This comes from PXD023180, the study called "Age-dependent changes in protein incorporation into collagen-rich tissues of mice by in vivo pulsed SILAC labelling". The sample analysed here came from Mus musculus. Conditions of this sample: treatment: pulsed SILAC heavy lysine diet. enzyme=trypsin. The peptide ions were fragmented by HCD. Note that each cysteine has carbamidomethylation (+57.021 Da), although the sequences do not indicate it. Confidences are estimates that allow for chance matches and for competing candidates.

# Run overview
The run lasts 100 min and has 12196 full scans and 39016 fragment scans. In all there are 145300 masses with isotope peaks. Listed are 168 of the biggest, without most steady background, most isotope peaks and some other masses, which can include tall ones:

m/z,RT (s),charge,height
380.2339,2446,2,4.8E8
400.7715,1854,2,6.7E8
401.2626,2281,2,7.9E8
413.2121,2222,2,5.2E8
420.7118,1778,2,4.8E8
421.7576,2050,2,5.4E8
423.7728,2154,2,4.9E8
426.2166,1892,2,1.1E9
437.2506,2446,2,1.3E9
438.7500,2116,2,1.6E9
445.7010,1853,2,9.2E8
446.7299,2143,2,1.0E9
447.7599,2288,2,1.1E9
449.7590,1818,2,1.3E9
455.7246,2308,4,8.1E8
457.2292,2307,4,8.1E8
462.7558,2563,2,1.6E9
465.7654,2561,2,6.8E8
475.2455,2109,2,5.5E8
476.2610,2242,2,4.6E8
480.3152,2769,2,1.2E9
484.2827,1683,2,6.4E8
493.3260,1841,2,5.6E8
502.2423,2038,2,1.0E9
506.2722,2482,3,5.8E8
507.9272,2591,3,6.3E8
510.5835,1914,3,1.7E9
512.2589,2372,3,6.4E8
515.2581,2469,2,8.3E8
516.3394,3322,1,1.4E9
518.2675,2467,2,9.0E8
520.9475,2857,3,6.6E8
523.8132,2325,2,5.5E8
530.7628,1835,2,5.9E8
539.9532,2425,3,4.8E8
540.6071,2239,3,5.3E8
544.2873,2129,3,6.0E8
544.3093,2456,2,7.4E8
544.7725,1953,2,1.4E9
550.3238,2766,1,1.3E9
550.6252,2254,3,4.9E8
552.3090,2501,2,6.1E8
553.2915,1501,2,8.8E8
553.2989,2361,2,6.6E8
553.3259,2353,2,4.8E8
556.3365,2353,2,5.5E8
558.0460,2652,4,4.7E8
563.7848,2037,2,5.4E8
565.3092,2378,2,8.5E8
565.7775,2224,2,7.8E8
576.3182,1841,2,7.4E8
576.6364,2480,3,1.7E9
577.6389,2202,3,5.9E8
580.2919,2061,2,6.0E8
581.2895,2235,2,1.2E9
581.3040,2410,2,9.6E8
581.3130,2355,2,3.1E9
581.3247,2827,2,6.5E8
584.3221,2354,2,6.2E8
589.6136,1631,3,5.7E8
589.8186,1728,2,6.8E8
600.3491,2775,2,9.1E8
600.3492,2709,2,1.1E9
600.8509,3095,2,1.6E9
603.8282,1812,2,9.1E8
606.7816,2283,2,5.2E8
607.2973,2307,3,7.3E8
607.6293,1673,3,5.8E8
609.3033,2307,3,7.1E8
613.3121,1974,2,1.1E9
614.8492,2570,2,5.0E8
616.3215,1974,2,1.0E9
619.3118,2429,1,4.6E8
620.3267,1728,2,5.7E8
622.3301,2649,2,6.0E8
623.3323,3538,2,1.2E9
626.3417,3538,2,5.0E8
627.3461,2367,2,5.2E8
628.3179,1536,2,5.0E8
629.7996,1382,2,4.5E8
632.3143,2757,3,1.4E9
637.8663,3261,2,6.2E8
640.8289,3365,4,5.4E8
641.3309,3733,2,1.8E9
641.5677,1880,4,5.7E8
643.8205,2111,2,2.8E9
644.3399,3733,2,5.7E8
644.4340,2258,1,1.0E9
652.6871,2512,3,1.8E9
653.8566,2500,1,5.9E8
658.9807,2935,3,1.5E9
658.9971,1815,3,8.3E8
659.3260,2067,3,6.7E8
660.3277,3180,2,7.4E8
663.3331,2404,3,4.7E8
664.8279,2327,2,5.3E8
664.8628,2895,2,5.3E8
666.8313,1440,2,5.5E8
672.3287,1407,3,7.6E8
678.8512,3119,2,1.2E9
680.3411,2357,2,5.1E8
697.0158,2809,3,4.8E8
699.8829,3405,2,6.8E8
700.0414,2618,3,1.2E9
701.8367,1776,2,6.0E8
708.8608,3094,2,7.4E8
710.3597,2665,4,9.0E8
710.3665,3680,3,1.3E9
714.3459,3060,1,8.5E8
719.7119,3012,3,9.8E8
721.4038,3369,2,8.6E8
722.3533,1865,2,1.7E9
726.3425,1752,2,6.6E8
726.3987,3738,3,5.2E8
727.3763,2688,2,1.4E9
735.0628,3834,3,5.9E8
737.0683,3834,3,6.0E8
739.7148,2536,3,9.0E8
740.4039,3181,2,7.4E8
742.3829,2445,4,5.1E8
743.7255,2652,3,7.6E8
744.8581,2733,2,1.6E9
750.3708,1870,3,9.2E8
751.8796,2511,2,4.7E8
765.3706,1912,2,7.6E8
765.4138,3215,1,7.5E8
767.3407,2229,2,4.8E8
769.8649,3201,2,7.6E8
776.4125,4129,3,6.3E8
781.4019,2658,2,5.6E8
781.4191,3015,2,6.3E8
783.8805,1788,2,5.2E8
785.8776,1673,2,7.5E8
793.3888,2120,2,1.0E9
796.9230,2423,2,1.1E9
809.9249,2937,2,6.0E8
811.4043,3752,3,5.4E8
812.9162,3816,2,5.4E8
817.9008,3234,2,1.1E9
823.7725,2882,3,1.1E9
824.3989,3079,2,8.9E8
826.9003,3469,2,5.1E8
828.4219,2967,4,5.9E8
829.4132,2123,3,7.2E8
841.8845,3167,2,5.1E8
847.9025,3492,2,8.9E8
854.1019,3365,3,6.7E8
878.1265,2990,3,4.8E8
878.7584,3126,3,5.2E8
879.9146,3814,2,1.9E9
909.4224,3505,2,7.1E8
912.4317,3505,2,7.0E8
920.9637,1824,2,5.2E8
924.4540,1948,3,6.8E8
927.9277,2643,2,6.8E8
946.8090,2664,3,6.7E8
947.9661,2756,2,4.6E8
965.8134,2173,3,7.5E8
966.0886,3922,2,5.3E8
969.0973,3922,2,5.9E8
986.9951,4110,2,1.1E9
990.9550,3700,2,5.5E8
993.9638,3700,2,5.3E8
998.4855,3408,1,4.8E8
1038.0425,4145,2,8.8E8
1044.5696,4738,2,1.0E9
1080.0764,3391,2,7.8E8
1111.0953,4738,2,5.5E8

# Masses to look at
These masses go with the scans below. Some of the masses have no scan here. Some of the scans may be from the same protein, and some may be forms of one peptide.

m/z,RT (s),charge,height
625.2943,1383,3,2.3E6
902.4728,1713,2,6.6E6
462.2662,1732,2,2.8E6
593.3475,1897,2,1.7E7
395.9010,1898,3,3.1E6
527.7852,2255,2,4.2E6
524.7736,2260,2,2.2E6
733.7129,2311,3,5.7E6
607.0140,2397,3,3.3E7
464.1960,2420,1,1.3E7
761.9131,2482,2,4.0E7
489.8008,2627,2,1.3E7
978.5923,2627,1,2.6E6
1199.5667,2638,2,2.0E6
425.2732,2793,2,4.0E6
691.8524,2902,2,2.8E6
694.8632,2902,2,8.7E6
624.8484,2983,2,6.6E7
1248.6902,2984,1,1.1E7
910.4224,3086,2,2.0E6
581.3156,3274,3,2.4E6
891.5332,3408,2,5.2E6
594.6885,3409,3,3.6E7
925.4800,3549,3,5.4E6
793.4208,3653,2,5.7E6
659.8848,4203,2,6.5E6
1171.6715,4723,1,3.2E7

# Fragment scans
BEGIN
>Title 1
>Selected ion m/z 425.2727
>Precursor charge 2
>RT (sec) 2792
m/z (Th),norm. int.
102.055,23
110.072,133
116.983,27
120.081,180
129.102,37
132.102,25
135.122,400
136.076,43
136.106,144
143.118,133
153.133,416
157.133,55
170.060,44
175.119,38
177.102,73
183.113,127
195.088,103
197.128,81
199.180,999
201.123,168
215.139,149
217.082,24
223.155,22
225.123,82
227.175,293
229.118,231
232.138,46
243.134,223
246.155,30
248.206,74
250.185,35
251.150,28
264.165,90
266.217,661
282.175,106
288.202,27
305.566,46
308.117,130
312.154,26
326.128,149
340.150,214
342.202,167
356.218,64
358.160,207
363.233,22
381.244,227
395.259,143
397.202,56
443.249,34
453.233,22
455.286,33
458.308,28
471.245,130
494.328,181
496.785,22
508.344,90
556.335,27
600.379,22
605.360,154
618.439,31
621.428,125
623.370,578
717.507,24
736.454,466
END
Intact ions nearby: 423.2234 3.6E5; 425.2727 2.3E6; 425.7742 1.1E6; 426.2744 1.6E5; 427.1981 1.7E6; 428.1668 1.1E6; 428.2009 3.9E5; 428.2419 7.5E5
Possible identities:
#1 LLEIDLK(+6) - 99%
From: Serine/arginine-rich splicing factor 6 (Srsf6, Q3TWW8)
Labelled peaks:
  102.055 E immonium
  135.122 y1-H2O
  136.106 y1-NH3
  153.133 y1
  199.180 a2
  201.123 int. ID-CO
  215.139 int. LE-CO
  225.123 int. LE-H2O
  227.175 b2
  229.118 int. ID
  243.134 int. LE
  248.206 y2-H2O
  266.217 y2
  340.150 int. EID-H2O
  342.202 int. IDL
  356.218 b3
  358.160 int. EID
  363.233 y3-H2O
  381.244 y3
  471.245 int. LEID
  494.328 y4
  605.360 y5-H2O
  623.370 y5
  736.454 y6

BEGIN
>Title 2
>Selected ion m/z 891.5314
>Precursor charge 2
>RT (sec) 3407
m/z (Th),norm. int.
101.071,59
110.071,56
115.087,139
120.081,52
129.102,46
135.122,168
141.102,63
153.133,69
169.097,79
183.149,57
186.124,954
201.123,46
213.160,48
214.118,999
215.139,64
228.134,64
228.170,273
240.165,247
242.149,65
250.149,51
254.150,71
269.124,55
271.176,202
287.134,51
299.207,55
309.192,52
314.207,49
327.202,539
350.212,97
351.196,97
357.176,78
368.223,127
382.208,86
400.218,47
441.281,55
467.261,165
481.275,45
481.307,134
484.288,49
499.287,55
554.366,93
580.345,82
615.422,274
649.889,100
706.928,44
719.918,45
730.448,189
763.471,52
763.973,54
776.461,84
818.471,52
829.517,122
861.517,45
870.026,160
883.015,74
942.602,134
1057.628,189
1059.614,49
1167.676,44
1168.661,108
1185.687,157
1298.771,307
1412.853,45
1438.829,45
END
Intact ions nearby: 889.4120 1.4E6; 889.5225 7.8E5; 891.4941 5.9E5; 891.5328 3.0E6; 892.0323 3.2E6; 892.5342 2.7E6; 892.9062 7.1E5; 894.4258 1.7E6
Possible identities:
#1 NVLR(cit)LQDLVDKLQVK - 90%
From: Myosin-3 (Myh3, P13541)
Labelled peaks:
  101.071 Q immonium
  129.102 y1-H2O
  186.124 a2
  213.160 int. VL
  214.118 b2
  228.134 int. QV
  228.170 y2-H2O
  242.149 int. LQ
  271.176 int. LR(cit)
  299.207 a3
  309.192 b3-H2O
  327.202 b3
  357.176 int. LQD
  467.261 b4-NH3
  484.288 b4
  580.345 b5-NH3
  615.422 y5
  649.889 y11(2+)
  719.918 y12-NH3(2+)
  730.448 y6
  776.461 y13-NH3(2+)
  818.471 b14(2+)
  829.517 y7
  883.015 precursor-NH3(2+)
  942.602 y8
  1057.628 y9
  1167.676 y10-H2O
  1168.661 y10-NH3
  1185.687 y10
  1298.771 y11
  1438.829 y12-NH3

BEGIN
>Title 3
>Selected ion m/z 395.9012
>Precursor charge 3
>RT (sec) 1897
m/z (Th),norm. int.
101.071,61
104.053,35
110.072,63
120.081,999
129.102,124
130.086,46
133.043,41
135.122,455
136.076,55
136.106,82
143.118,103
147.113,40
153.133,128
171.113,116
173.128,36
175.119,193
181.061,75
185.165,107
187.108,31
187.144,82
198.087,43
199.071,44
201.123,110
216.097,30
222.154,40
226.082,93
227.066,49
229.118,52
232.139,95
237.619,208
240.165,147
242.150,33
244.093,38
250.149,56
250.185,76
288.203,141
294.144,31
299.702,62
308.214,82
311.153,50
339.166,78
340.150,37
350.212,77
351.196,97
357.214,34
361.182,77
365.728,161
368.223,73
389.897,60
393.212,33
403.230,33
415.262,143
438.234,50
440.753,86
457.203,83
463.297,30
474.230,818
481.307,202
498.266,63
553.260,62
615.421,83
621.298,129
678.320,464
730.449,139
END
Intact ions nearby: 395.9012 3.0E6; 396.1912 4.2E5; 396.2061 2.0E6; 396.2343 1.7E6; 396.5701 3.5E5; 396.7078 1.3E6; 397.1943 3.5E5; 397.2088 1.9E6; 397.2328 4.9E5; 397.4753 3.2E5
Possible identities:
#1 QDLVDKLQVK - 99%
From: Myosin-3 (Myh3, P13541)
Labelled peaks:
  101.071 a1
  129.102 y1-H2O
  130.086 y1-NH3
  147.113 y1
  216.097 a2
  226.082 b2-H2O
  227.066 b2-NH3
  244.093 b2
  299.702 y5-NH3(2+)
  308.214 y5(2+)
  339.166 b3-H2O
  340.150 b3-NH3
  357.214 y3-NH3
  365.728 y6(2+)
  389.897 precursor-H2O(3+)
  415.262 y7(2+)
  438.234 b4-H2O
  553.260 b5-H2O
  615.421 y5
  730.449 y6

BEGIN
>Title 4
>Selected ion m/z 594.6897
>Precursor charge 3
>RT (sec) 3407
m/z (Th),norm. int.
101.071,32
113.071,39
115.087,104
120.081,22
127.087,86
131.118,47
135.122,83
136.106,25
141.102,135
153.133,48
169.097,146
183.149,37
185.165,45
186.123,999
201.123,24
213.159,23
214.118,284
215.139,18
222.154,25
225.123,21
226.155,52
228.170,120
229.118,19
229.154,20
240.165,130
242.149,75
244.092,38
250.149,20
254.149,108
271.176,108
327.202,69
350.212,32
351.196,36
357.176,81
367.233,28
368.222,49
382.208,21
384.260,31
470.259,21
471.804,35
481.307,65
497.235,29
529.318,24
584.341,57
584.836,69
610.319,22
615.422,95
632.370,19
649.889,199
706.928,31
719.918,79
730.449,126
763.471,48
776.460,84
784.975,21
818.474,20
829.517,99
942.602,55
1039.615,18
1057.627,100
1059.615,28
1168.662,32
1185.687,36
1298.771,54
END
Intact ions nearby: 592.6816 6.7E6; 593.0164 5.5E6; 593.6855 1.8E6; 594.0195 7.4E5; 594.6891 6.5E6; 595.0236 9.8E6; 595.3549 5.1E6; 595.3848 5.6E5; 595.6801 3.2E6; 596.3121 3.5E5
Same neutral mass as scan 2, at another charge and at about the same time. The peaks in common include that scan's y5, y6, y7, y8, y9, y10, y11 and y11(2+).
Possible identities:
#1 NVLR(cit)LQDLVDKLQVK - 90%
From: Myosin-3 (Myh3, P13541)
Labelled peaks:
  101.071 Q immonium
  185.165 int. VL-CO
  186.123 a2
  201.123 int. DL-CO
  213.159 int. VL
  214.118 b2
  228.170 y2-H2O
  229.118 int. DL
  229.154 y2-NH3
  242.149 int. LQ
  244.092 int. QD
  271.176 int. LR(cit)
  327.202 b3
  357.176 int. LQD
  384.260 int. LR(cit)L
  470.259 int. LQDL
  471.804 y8(2+)
  529.318 y9(2+)
  584.341 y10-H2O(2+)
  584.836 y10-NH3(2+)
  615.422 y5
  649.889 y11(2+)
  719.918 y12-NH3(2+)
  730.449 y6
  776.460 y13-NH3(2+)
  784.975 y13(2+)
  818.474 b14(2+)
  829.517 y7
  942.602 y8
  1039.615 y9-H2O
  1057.627 y9
  1168.662 y10-NH3
  1185.687 y10
  1298.771 y11

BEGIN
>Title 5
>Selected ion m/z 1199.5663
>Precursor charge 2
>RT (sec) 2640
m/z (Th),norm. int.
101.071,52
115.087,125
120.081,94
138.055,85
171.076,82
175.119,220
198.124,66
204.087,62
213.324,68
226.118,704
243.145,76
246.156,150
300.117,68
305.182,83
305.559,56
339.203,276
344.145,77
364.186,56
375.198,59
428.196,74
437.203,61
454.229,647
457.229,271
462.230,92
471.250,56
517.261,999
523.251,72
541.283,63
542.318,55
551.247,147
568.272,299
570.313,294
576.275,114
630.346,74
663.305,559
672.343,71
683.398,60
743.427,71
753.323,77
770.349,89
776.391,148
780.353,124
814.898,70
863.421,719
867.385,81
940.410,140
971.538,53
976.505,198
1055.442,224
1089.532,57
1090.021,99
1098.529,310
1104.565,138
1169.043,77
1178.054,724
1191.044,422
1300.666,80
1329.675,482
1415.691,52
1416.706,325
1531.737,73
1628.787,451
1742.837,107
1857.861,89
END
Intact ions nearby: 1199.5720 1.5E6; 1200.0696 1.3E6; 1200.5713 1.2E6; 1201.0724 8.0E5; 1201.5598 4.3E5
Possible identities:
#1 MAPQLDNPDSPQQISISNSEAR - 99%
From: Laminin subunit alpha-2 (Lama2, Q60675)
Labelled peaks:
  101.071 Q immonium
  175.119 y1
  198.124 int. PQ-CO
  226.118 int. PQ
  246.156 y2
  300.117 int. PDS
  339.203 int. PQL
  375.198 y3
  428.196 b4
  454.229 int. PQLD
  462.230 y4
  541.283 b5
  568.272 int. PQLDN
  576.275 y5
  663.305 y6
  753.323 b7-NH3
  770.349 b7
  776.391 y7
  814.898 y15(2+)
  863.421 y8
  976.505 y9
  1089.532 y20-H2O(2+)
  1090.021 y20-NH3(2+)
  1098.529 y20(2+)
  1104.565 y10
  1191.044 precursor-NH3(2+)
  1329.675 y12
  1416.706 y13
  1531.737 y14
  1628.787 y15
  1742.837 y16
  1857.861 y17

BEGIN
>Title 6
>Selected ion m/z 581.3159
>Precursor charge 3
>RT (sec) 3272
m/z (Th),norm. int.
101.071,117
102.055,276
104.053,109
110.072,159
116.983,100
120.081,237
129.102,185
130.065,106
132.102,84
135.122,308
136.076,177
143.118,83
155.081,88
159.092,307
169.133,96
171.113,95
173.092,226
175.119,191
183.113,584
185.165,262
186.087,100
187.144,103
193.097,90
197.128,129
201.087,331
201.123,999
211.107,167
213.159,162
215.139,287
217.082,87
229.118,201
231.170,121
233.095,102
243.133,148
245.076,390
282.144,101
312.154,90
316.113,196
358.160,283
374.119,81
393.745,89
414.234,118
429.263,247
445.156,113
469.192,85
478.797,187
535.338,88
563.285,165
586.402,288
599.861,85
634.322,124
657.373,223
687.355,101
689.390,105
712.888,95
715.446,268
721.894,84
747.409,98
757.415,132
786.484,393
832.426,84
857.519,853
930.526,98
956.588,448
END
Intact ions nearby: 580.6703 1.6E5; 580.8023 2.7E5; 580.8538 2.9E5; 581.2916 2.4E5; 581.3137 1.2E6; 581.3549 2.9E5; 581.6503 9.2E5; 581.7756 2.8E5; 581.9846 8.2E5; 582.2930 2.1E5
Possible identities:
#1 EVAEDELVAAEGLLKR - 99%
From: Laminin subunit alpha-2 (Lama2, Q60675)
Labelled peaks:
  102.055 a1
  143.118 int. VA-CO
  171.113 int. VA
  173.092 int. AE-CO
  175.119 y1
  185.165 int. LV-CO
  201.087 int. AE
  201.123 a2
  211.107 b2-H2O
  213.159 int. LV
  215.139 int. EL-CO
  217.082 int. ED-CO
  229.118 b2
  243.133 int. EL
  245.076 int. ED
  282.144 b3-H2O
  316.113 int. AED
  358.160 int. DEL
  374.119 int. EDE
  393.745 y7(2+)
  429.263 y8(2+)
  445.156 int. AEDE
  478.797 y9(2+)
  535.338 y10(2+)
  586.402 y5
  599.861 y11(2+)
  657.373 y12(2+)
  712.888 y13-H2O(2+)
  715.446 y6
  721.894 y13(2+)
  757.415 y14(2+)
  786.484 y7
  857.519 y8
  956.588 y9

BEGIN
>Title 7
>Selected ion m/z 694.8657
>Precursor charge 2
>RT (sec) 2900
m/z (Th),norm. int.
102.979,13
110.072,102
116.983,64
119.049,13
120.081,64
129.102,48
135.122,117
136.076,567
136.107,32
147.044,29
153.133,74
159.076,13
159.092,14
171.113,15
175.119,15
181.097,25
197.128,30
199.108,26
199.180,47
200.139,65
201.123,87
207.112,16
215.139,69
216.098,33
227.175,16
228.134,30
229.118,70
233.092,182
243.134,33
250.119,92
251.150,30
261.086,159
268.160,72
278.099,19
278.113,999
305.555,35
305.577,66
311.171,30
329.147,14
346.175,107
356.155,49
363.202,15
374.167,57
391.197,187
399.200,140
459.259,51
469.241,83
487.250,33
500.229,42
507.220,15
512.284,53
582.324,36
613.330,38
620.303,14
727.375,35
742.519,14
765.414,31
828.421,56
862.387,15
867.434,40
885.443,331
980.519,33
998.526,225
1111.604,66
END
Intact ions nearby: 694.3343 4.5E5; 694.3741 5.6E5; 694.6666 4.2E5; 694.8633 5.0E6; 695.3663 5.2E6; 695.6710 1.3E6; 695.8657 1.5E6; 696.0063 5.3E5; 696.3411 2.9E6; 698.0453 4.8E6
Possible identities:
#1 YNILGTNTIMDK(+6) - 99%
From: Heterogeneous nuclear ribonucleoprotein U (Hnrnpu, Q8VEK3)
Labelled peaks:
  135.122 y1-H2O
  136.076 Y immonium
  136.107 y1-NH3
  153.133 y1
  159.076 int. GT
  171.113 int. LG
  197.128 int. TI-H2O
  199.180 int. IL-CO
  200.139 int. NI-CO
  215.139 int. TI
  216.098 int. TN
  227.175 int. IL
  228.134 int. NI
  250.119 a2
  261.086 b2-NH3
  268.160 y2
  278.113 b2
  363.202 a3
  374.167 b3-NH3
  391.197 b3
  399.200 y3
  487.250 b4-NH3
  512.284 y4
  613.330 y5
  727.375 y6
  828.421 y7
  867.434 y8-H2O
  885.443 y8
  980.519 y9-H2O
  998.526 y9
  1111.604 y10

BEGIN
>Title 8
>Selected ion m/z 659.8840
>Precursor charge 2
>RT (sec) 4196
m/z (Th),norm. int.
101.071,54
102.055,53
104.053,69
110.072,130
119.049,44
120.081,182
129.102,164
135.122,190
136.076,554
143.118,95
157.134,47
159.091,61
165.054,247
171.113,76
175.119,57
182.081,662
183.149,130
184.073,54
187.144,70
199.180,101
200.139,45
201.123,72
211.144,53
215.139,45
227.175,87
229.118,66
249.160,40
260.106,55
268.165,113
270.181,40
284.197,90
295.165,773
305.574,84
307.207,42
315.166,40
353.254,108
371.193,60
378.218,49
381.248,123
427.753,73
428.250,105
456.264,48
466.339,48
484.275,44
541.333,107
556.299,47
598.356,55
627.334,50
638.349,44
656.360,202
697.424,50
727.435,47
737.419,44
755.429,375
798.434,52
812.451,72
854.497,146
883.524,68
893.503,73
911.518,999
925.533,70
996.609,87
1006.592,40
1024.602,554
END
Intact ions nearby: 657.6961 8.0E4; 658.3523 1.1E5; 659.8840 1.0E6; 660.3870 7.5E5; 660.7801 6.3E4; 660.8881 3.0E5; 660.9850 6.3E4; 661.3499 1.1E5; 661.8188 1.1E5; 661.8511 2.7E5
Possible identities:
#1 KADILDVVGILY - 99%
From: Laminin subunit alpha-2 (Lama2, Q60675)
Labelled peaks:
  136.076 Y immonium
  143.118 int. GI-CO
  171.113 int. GI
  182.081 y1
  199.180 int. IL-CO
  200.139 b2
  201.123 int. DI-CO
  227.175 int. IL
  229.118 int. DI
  270.181 int. VGI
  284.197 int. GIL
  295.165 y2
  315.166 b3
  371.193 int. DVVG
  378.218 b7(2+)
  427.753 b8(2+)
  428.250 b4
  456.264 b9(2+)
  541.333 b5
  638.349 b6-H2O
  656.360 b6
  727.435 a7
  737.419 b7-H2O
  755.429 b7
  854.497 b8
  883.524 a9
  893.503 b9-H2O
  911.518 b9
  996.609 a10
  1006.592 b10-H2O
  1024.602 b10

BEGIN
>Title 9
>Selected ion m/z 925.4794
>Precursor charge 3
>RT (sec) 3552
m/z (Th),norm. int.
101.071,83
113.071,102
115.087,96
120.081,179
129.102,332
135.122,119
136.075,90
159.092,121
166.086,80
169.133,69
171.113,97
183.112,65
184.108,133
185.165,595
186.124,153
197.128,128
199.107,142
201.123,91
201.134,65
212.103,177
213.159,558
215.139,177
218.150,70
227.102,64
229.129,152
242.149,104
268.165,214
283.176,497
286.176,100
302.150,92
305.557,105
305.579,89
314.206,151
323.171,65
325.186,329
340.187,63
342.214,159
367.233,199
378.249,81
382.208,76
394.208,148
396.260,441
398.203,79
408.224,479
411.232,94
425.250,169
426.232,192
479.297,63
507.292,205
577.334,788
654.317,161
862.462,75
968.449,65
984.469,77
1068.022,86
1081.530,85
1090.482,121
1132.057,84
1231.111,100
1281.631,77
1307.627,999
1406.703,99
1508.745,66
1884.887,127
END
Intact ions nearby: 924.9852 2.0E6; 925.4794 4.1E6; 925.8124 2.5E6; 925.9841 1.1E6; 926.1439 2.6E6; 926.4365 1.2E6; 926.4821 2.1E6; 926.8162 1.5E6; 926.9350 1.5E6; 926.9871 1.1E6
Possible identities:
#1 VLTPTQVMNRPSSISWDGLDPGKLY - 90%
From: Phosphatidylethanolamine-binding protein 1 (Pebp1, P70296)
Labelled peaks:
  101.071 Q immonium
  136.075 Y immonium
  159.092 W immonium
  185.165 a2
  213.159 b2
  283.176 int. PGK
  314.206 b3
  396.260 int. PGKL
  398.203 int. DPGK
  426.232 int. PTQV
  577.334 y5
  862.462 y8
  1068.022 y19(2+)
  1132.057 y20(2+)
  1231.111 y22(2+)
  1281.631 y23(2+)

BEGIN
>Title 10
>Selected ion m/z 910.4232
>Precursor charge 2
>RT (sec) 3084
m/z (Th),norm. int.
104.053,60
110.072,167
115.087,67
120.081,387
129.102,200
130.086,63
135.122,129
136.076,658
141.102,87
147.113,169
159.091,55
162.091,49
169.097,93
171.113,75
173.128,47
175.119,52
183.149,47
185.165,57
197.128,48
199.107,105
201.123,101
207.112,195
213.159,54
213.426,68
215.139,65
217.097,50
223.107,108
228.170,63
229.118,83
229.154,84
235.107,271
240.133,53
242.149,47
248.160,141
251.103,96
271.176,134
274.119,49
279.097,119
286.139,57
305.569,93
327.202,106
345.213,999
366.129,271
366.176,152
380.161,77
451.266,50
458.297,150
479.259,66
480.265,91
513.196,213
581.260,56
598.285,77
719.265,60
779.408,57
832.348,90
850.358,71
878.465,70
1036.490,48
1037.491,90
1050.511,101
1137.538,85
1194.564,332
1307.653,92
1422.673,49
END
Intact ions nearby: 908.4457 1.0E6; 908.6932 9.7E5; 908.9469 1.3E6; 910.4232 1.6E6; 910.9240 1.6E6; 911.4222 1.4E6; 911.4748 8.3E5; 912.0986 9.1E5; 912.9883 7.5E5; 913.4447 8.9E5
Possible identities:
#1 FSYDLGSGDTSTMIPTK - 99%
From: Laminin subunit alpha-2 (Lama2, Q60675)
Labelled peaks:
  104.053 M immonium
  120.081 F immonium
  129.102 y1-H2O
  130.086 y1-NH3
  136.076 Y immonium
  147.113 y1
  171.113 int. LG
  199.107 int. PT
  201.123 int. DL-CO
  207.112 a2
  217.097 b2-H2O
  223.107 int. SY-CO
  229.118 int. DL
  235.107 b2
  248.160 y2
  251.103 int. SY
  279.097 int. YD
  286.139 int. DLG
  327.202 y3-H2O
  345.213 y3
  366.129 int. SYD
  380.161 b3-H2O
  458.297 y4
  513.196 b4
  878.465 y8
  1050.511 y10
  1137.538 y11
  1194.564 y12
  1307.653 y13
  1422.673 y14

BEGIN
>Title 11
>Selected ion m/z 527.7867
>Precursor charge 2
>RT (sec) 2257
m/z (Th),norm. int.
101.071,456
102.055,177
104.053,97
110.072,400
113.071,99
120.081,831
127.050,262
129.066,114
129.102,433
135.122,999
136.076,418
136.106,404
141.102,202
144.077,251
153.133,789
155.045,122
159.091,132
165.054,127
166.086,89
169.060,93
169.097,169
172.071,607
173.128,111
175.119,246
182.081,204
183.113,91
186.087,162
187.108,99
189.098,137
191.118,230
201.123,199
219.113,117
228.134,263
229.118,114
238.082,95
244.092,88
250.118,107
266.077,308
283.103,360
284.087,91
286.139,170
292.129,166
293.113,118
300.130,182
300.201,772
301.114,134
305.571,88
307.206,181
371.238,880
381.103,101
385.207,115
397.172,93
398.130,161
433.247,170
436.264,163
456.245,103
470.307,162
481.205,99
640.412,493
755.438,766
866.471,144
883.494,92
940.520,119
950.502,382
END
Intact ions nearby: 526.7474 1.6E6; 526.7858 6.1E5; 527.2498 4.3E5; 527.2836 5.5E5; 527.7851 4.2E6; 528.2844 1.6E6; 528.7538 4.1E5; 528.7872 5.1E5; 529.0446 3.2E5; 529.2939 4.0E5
Possible identities:
#1 NGQDLGVAFK(+6) - 99%
From: Heterogeneous nuclear ribonucleoprotein U (Hnrnpu, Q8VEK3)
Labelled peaks:
  101.071 Q immonium
  120.081 F immonium
  135.122 y1-H2O
  136.106 y1-NH3
  144.077 a2
  153.133 y1
  155.045 b2-NH3
  172.071 b2
  186.087 int. GQ
  191.118 int. AF-CO
  201.123 int. DL-CO
  219.113 int. AF
  228.134 int. GVA
  229.118 int. DL
  244.092 int. QD
  283.103 b3-NH3
  286.139 int. DLG
  300.130 b3
  300.201 y2
  301.114 int. GQD
  371.238 y3
  385.207 int. DLGV
  398.130 b4-NH3
  433.247 y8-H2O(2+)
  470.307 y4
  640.412 y6
  755.438 y7
  866.471 y8-NH3
  883.494 y8
  940.520 y9

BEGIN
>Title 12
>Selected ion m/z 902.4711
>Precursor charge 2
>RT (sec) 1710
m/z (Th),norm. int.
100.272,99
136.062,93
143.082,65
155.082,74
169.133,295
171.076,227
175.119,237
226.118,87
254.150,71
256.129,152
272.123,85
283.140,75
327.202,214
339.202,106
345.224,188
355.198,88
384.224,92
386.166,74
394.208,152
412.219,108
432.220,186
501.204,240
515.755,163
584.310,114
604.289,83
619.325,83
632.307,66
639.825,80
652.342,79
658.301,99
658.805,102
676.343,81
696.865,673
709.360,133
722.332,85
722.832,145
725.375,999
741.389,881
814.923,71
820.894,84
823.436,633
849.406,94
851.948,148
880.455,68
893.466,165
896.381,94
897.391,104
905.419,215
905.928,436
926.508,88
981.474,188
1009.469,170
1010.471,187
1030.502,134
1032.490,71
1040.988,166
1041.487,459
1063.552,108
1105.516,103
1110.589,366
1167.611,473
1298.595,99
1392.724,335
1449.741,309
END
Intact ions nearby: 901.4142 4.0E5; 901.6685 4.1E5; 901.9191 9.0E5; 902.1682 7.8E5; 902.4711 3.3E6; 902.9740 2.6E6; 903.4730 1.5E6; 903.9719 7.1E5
Possible identities:
#1 TGPVGPQGPSGKP(ox)GPEGLR - 65%
From: Collagen alpha-1(XI) chain (Col11a1, Q61245), if the peptide is right
Labelled peaks:
  143.082 int. P(ox)G-CO
  155.082 int. GP
  171.076 int. P(ox)G
  175.119 y1
  226.118 int. PQ
  254.150 int. GPV
  256.129 b3
  283.140 int. GPQ
  327.202 a4
  345.224 y3
  355.198 b4
  384.224 a5
  394.208 b5-H2O
  412.219 b5
  584.310 y12(2+)
  619.325 b7-H2O
  639.825 y13-NH3(2+)
  676.343 b8-H2O
  696.865 y14(2+)
  725.375 y15(2+)
  741.389 y7
  814.923 y17-NH3(2+)
  823.436 y17(2+)
  851.948 y18(2+)
  893.466 precursor-H2O(2+)
  926.508 y9
  1063.552 b12
  1110.589 y11
  1167.611 y12
  1392.724 y14
  1449.741 y15

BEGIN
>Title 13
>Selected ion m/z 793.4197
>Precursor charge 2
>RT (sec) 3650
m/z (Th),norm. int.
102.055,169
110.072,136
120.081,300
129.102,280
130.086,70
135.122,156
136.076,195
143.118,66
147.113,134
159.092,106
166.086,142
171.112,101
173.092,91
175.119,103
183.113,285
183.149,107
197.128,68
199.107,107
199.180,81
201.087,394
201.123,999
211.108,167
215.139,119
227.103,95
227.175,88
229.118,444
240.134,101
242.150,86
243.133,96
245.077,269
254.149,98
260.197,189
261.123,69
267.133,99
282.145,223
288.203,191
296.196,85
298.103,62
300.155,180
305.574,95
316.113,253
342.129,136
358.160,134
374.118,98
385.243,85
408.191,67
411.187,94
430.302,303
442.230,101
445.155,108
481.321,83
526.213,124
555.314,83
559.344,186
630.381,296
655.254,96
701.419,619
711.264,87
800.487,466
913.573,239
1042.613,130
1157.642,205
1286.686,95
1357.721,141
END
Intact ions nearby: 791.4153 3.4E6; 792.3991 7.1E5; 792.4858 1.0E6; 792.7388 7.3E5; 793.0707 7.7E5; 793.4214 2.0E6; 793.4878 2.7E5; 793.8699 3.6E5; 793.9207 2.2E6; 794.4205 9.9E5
Against scan 6, this peptide measures about 156.10 Da lighter. Recurring here: that scan's b2. Moved by the same mass: that scan's y5 to 430.302 (y4 here), y6 to 559.344 (y5 here), y7 to 630.381 (y6 here), y8 to 701.419 (y7 here), y9 to 800.487 (y8 here).
Possible identities:
#1 EVAEDELVAAEGLLK - 99%
From: Laminin subunit alpha-2 (Lama2, Q60675)
Labelled peaks:
  102.055 a1
  129.102 y1-H2O
  130.086 y1-NH3
  143.118 int. VA-CO
  147.113 y1
  171.112 int. VA
  173.092 int. AE-CO
  199.180 int. LL-CO
  201.087 int. AE
  201.123 a2
  211.108 b2-H2O
  215.139 int. EL-CO
  227.175 int. LL
  229.118 b2
  242.150 int. VAA
  243.133 int. EL
  245.077 int. ED
  260.197 y2
  282.145 b3-H2O
  298.103 int. AED-H2O
  300.155 b3
  316.113 int. AED
  358.160 int. DEL
  374.118 int. EDE
  411.187 b4-H2O
  430.302 y4
  445.155 int. AEDE
  526.213 b5-H2O
  559.344 y5
  630.381 y6
  655.254 b6-H2O
  701.419 y7
  800.487 y8
  913.573 y9
  1042.613 y10
  1157.642 y11
  1286.686 y12
  1357.721 y13

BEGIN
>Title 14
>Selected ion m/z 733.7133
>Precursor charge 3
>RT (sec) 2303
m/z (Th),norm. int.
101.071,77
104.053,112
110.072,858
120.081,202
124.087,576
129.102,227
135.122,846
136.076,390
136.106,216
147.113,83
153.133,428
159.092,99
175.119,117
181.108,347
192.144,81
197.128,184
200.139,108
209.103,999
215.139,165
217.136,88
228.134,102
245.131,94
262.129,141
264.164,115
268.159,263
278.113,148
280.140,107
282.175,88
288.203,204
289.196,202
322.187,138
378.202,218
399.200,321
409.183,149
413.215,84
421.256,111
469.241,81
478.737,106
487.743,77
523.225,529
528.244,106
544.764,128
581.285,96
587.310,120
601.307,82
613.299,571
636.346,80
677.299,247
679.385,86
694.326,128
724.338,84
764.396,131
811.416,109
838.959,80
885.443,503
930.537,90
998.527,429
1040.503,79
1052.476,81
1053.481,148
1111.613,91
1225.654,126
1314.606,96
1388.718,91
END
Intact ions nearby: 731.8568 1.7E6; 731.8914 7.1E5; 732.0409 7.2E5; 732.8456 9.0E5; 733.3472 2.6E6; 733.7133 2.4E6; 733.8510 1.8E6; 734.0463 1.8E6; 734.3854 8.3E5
Relative to scan 7, this peptide measures about 810.40 Da heavier. Recurring here: scan 7's y1, y2, y3, y8, y9 and y10.
Possible identities:
#1 HAAENPGK(+6)YNILGTNTIMDK(+6) - 99%
From: Heterogeneous nuclear ribonucleoprotein U (Hnrnpu, Q8VEK3)
Labelled peaks:
  104.053 M immonium
  110.072 H immonium
  135.122 y1-H2O
  136.076 Y immonium
  136.106 y1-NH3
  153.133 y1
  181.108 a2
  192.144 int. GK(+6)
  197.128 int. TI-H2O
  200.139 int. NI-CO
  209.103 b2
  215.139 int. TI
  217.136 int. IM-CO
  228.134 int. NI
  245.131 int. IM
  262.129 b3-H2O
  268.159 y2
  278.113 int. YN
  280.140 b3
  289.196 int. PGK(+6)
  399.200 y3
  409.183 b4
  478.737 b9-H2O(2+)
  487.743 b9(2+)
  523.225 b5
  544.764 b10(2+)
  601.307 b11(2+)
  677.299 b7
  679.385 int. PGK(+6)YNI
  811.416 b8
  838.959 y15(2+)
  885.443 y8
  998.527 y9
  1111.613 y10
  1225.654 y11
  1388.718 y12

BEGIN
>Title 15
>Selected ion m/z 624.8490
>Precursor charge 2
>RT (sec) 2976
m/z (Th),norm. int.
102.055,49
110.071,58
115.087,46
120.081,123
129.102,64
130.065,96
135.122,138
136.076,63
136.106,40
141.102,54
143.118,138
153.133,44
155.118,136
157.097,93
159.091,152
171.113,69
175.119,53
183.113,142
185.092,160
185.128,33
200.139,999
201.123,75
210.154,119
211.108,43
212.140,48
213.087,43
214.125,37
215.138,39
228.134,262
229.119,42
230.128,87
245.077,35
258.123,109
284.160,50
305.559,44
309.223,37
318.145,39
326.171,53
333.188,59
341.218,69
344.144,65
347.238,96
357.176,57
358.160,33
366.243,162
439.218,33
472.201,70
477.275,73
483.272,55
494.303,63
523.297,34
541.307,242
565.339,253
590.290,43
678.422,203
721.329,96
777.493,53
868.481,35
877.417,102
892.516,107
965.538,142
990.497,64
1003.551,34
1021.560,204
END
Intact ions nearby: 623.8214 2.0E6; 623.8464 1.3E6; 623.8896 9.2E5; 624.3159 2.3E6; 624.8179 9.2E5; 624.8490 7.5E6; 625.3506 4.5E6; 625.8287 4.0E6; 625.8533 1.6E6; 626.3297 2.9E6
Possible identities:
#1 NIEDVIAQGVGK(+6) - 99%
From: Large ribosomal subunit protein P2 (Rplp2, P99027)
Labelled peaks:
  102.055 E immonium
  129.102 int. GV-CO
  135.122 y1-H2O
  136.106 y1-NH3
  153.133 y1
  157.097 int. GV
  185.128 int. IA
  200.139 a2
  210.154 y2
  211.108 b2-NH3
  228.134 b2
  245.077 int. ED
  309.223 y3
  344.144 int. EDV
  357.176 b3
  358.160 int. IED
  366.243 y4
  472.201 b4
  477.275 y5-NH3
  494.303 y5
  565.339 y6
  678.422 y7
  777.493 y8
  892.516 y9
  1003.551 y10-H2O
  1021.560 y10

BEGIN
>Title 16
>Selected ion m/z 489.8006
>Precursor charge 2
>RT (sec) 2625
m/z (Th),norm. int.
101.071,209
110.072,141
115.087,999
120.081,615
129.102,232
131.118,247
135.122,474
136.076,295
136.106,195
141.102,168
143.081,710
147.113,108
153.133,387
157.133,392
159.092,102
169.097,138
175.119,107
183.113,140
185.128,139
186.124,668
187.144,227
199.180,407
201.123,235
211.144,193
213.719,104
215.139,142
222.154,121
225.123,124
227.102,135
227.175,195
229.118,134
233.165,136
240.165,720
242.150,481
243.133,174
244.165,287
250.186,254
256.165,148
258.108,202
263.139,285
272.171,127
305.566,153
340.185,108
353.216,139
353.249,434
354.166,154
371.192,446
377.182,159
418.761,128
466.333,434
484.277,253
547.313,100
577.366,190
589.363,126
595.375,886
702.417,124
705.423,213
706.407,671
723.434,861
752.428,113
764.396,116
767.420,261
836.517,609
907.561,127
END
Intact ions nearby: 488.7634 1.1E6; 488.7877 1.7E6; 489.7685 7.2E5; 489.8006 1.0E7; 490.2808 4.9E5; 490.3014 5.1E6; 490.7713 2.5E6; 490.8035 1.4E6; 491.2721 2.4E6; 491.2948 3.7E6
Possible identities:
#1 AALQELLSK(+6) - 99%
From: Small ribosomal subunit protein eS25 (Rps25, P62852)
Labelled peaks:
  101.071 Q immonium
  115.087 a2
  135.122 y1-H2O
  136.106 y1-NH3
  143.081 b2
  153.133 y1
  157.133 int. AL-CO
  183.113 int. LS-H2O
  185.128 int. AL
  199.180 int. LL-CO
  201.123 int. LS
  215.139 int. EL-CO
  222.154 y2-H2O
  225.123 int. EL-H2O
  227.175 int. LL
  240.165 y2
  242.150 int. LQ
  243.133 int. EL
  256.165 b3
  258.108 int. QE
  353.216 y6-H2O(2+)
  353.249 y3
  371.192 int. LQE
  418.761 y7(2+)
  466.333 y4
  484.277 int. LQEL
  577.366 y5-H2O
  595.375 y5
  705.423 y6-H2O
  706.407 y6-NH3
  723.434 y6
  836.517 y7
  907.561 y8

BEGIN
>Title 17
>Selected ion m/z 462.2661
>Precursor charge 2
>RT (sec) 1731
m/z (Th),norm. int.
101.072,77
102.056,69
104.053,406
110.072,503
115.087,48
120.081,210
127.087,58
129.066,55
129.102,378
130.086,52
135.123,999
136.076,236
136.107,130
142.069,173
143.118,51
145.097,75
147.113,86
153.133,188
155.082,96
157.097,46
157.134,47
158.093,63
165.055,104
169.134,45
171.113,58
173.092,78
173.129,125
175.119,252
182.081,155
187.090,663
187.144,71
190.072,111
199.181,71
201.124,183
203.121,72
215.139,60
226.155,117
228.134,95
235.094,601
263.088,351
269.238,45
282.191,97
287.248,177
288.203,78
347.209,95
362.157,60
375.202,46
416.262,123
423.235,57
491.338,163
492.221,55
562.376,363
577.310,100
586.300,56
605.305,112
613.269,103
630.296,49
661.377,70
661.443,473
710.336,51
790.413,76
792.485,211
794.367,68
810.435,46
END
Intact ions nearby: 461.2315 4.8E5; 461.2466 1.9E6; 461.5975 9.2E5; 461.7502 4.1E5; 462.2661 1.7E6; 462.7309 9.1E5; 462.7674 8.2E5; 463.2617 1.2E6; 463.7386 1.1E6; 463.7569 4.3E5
Possible identities:
#1 MMVAGFK(+6)K(+6) - 99%
From: Heterogeneous nuclear ribonucleoprotein U (Hnrnpu, Q8VEK3)
Labelled peaks:
  104.053 M immonium
  120.081 F immonium
  135.123 y1-H2O
  136.107 y1-NH3
  153.133 y1
  228.134 int. VAG
  235.094 a2
  263.088 b2
  269.238 y2-H2O
  287.248 y2
  362.157 b3
  375.202 int. VAGF
  491.338 y4
  562.376 y5
  661.443 y6
  792.485 y7

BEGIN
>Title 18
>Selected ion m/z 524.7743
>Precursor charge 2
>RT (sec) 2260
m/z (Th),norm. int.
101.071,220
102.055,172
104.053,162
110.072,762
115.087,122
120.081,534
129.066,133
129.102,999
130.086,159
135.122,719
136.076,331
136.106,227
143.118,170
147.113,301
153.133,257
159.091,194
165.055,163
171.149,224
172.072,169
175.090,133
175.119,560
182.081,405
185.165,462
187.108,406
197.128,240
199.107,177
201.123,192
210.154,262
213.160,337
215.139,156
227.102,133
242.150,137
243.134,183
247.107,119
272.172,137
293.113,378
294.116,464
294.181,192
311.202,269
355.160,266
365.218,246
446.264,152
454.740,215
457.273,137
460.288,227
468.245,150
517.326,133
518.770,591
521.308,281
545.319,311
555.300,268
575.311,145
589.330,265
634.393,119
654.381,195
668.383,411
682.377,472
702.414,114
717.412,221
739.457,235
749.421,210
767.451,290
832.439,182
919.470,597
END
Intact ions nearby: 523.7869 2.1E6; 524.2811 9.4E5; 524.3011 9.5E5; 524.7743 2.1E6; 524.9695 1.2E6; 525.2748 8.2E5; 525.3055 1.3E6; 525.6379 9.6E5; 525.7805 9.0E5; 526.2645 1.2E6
Relative to scan 11, this peptide measures about 6.02 Da lighter. Recurring here: that scan's b2. Moved by the same mass: that scan's y1 to 147.113, y2 to 294.181, y3 to 365.218, y6 to 634.393, y7 to 749.421.
Possible identities:
#1 NGQDLGVAFK - 90%
From: Heterogeneous nuclear ribonucleoprotein U (Hnrnpu, Q8VEK3)
Labelled peaks:
  101.071 Q immonium
  120.081 F immonium
  129.102 y1-H2O
  130.086 y1-NH3
  147.113 y1
  172.072 b2
  294.181 y2
  365.218 y3
  521.308 y5
  634.393 y6
  749.421 y7

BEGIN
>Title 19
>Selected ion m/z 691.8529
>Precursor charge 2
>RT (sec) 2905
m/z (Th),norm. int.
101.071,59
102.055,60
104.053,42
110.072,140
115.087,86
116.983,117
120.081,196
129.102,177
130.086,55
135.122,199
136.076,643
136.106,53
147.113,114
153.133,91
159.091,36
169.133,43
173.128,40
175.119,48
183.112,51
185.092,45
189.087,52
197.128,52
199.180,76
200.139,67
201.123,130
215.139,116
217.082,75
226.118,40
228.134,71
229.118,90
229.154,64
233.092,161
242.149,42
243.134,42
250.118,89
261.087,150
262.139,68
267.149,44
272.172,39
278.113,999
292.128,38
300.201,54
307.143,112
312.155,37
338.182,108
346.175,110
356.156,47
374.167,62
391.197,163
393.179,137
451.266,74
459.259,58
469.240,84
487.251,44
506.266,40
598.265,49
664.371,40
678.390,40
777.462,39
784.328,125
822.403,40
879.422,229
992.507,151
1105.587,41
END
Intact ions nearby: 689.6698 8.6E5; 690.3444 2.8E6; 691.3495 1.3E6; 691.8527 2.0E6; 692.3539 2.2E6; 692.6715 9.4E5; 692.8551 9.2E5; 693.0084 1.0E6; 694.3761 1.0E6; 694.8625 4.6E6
Against scan 7, this peptide measures about 6.03 Da lighter. Shared peaks include that scan's b2 and b3. Moved by the same mass: scan 7's y1 to 147.113, y2 to 262.139, y3 to 393.179, y4 to 506.266, y7 to 822.403.
Possible identities:
#1 YNILGTNTIMDK - 99%
From: Heterogeneous nuclear ribonucleoprotein U (Hnrnpu, Q8VEK3)
Labelled peaks:
  104.053 M immonium
  129.102 y1-H2O
  130.086 y1-NH3
  136.076 Y immonium
  147.113 y1
  197.128 int. TI-H2O
  200.139 int. NI-CO
  215.139 int. TI
  228.134 int. NI
  250.118 a2
  261.087 b2-NH3
  262.139 y2
  278.113 b2
  374.167 b3-NH3
  391.197 b3
  393.179 y3
  487.251 b4-NH3
  506.266 y4
  822.403 y7
  879.422 y8
  992.507 y9
  1105.587 y10

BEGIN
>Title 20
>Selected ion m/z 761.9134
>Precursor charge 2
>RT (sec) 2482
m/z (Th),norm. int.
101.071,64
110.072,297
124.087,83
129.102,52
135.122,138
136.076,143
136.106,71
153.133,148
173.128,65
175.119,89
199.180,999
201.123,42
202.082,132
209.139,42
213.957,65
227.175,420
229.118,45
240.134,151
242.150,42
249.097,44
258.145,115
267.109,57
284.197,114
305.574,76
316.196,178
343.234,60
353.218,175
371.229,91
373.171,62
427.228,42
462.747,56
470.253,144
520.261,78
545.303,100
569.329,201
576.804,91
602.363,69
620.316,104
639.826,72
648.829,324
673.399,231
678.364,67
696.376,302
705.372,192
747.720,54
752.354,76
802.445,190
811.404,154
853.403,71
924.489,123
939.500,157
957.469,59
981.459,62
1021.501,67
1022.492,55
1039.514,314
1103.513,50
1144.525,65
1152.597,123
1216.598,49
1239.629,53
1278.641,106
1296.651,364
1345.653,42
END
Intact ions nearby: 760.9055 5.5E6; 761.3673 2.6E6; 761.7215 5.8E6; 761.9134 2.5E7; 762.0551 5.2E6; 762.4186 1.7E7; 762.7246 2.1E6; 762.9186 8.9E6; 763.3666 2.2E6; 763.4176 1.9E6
Possible identities:
#1 LLASIDIDHTQYK(+6) - 75%
From: Myosin-3 (Myh3, P13541), if the peptide is right
Labelled peaks:
  101.071 Q immonium
  110.072 H immonium
  135.122 y1-H2O
  136.076 Y immonium
  136.106 y1-NH3
  153.133 y1
  173.128 int. SI-CO
  199.180 a2
  201.123 int. SI
  227.175 b2
  229.118 int. ID
  316.196 y2
  427.228 y3-NH3
  545.303 y4
  639.826 y11-H2O(2+)
  648.829 y11(2+)
  705.372 y12(2+)
  1278.641 y11-H2O
  1296.651 y11

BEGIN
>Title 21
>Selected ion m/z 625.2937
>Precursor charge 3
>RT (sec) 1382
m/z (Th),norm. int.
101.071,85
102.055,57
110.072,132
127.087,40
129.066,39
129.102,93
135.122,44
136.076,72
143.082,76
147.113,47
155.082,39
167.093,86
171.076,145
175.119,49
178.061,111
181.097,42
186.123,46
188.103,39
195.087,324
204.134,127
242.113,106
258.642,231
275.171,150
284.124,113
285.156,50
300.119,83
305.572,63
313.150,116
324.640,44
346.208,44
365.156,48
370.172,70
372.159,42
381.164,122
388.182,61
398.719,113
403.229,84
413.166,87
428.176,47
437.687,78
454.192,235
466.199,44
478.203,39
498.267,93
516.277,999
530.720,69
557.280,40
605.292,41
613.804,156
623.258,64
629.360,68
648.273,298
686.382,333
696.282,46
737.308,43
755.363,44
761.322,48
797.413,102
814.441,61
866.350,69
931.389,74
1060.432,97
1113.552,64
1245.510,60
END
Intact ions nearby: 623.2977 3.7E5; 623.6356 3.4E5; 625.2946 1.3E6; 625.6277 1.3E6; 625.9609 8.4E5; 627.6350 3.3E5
Possible identities:
#1 GHP(ox)GP(ox)P(ox)GP(ox)P(ox)GEQGLP(ox)GAAGK - 75%
From: Collagen alpha-1(XI) chain (Col11a1, Q61245) (or a close relative), if the peptide is right
Labelled peaks:
  101.071 Q immonium
  102.055 E immonium
  110.072 H immonium
  129.066 int. GA
  129.102 y1-H2O
  143.082 int. AA
  147.113 y1
  167.093 a2
  171.076 int. P(ox)G
  186.123 y2-H2O
  195.087 b2
  204.134 y2
  242.113 int. P(ox)GA
  258.642 y6(2+)
  275.171 y3
  284.124 int. P(ox)GP(ox)
  300.119 int. P(ox)GE
  313.150 int. P(ox)GAA
  324.640 b7(2+)
  346.208 y4
  365.156 b4
  370.172 int. P(ox)GAAG
  372.159 b8-H2O(2+)
  381.164 b8(2+)
  403.229 y5
  413.166 int. P(ox)P(ox)GE
  428.176 int. P(ox)GEQ
  437.687 b9(2+)
  454.192 int. P(ox)GP(ox)P(ox)G
  466.199 b10(2+)
  478.203 b5
  516.277 y6
  530.720 b11(2+)
  557.280 y12(2+)
  605.292 y13-NH3(2+)
  613.804 y13(2+)
  623.258 b13(2+)
  629.360 y7
  648.273 b7
  686.382 y8
  755.363 y16(2+)
  761.322 b8
  797.413 y9-NH3
  814.441 y9
  931.389 b10
  1060.432 b11
  1113.552 y12
  1245.510 b13

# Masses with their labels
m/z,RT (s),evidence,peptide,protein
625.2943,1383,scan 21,GHP(ox)GP(ox)P(ox)GP(ox)P(ox)GEQGLP(ox)GAAGK (uncertain),"Col11a1 (or a close relative), if the peptide is right"
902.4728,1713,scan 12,TGPVGPQGPSGKP(ox)GPEGLR (uncertain),"Col11a1, if the peptide is right"
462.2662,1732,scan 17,MMVAGFK(+6)K(+6),Hnrnpu
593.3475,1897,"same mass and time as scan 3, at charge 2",QDLVDKLQVK,Myh3
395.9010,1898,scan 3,QDLVDKLQVK,Myh3
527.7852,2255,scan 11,NGQDLGVAFK(+6),Hnrnpu
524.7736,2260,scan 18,NGQDLGVAFK,Hnrnpu
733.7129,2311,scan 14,HAAENPGK(+6)YNILGTNTIMDK(+6),Hnrnpu
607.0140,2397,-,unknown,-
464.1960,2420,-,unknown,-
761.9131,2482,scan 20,LLASIDIDHTQYK(+6) (uncertain),"Myh3, if the peptide is right"
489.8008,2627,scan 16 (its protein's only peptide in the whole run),AALQELLSK(+6),Rps25 (rests on one peptide)
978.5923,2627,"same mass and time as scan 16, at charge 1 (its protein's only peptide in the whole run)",AALQELLSK(+6),Rps25 (rests on one peptide)
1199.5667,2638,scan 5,MAPQLDNPDSPQQISISNSEAR,Lama2
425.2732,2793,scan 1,LLEIDLK(+6),Srsf6
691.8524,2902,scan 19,YNILGTNTIMDK,Hnrnpu
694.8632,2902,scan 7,YNILGTNTIMDK(+6),Hnrnpu
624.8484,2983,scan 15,NIEDVIAQGVGK(+6),Rplp2
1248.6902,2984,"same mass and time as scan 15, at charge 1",NIEDVIAQGVGK(+6),Rplp2
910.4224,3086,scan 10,FSYDLGSGDTSTMIPTK,Lama2
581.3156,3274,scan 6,EVAEDELVAAEGLLKR,Lama2
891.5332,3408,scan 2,NVLR(cit)LQDLVDKLQVK,Myh3
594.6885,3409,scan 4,NVLR(cit)LQDLVDKLQVK,Myh3
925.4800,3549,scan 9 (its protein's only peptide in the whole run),VLTPTQVMNRPSSISWDGLDPGKLY,Pebp1 (rests on one peptide)
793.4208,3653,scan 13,EVAEDELVAAEGLLK,Lama2
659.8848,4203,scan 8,KADILDVVGILY,Lama2
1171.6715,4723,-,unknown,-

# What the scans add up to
- Scans 2, 3 and 4: 2 peptides of Myosin-3 (Myh3, P13541). These scans cover residues 1861-1875 of its 1940 residues. Scan 20 may belong here too.
- Scans 5, 6, 8, 10 and 13: 5 peptides of Laminin subunit alpha-2 (Lama2, Q60675). These scans cover residues 550-571, 1734-1749, 2821-2837 and 2871-2882 of its 3118 residues.
- Scans 7, 11, 14, 17, 18 and 19: 4 peptides of Heterogeneous nuclear ribonucleoprotein U (Hnrnpu, Q8VEK3). These scans cover residues 400-409 and 493-520 of its 800 residues.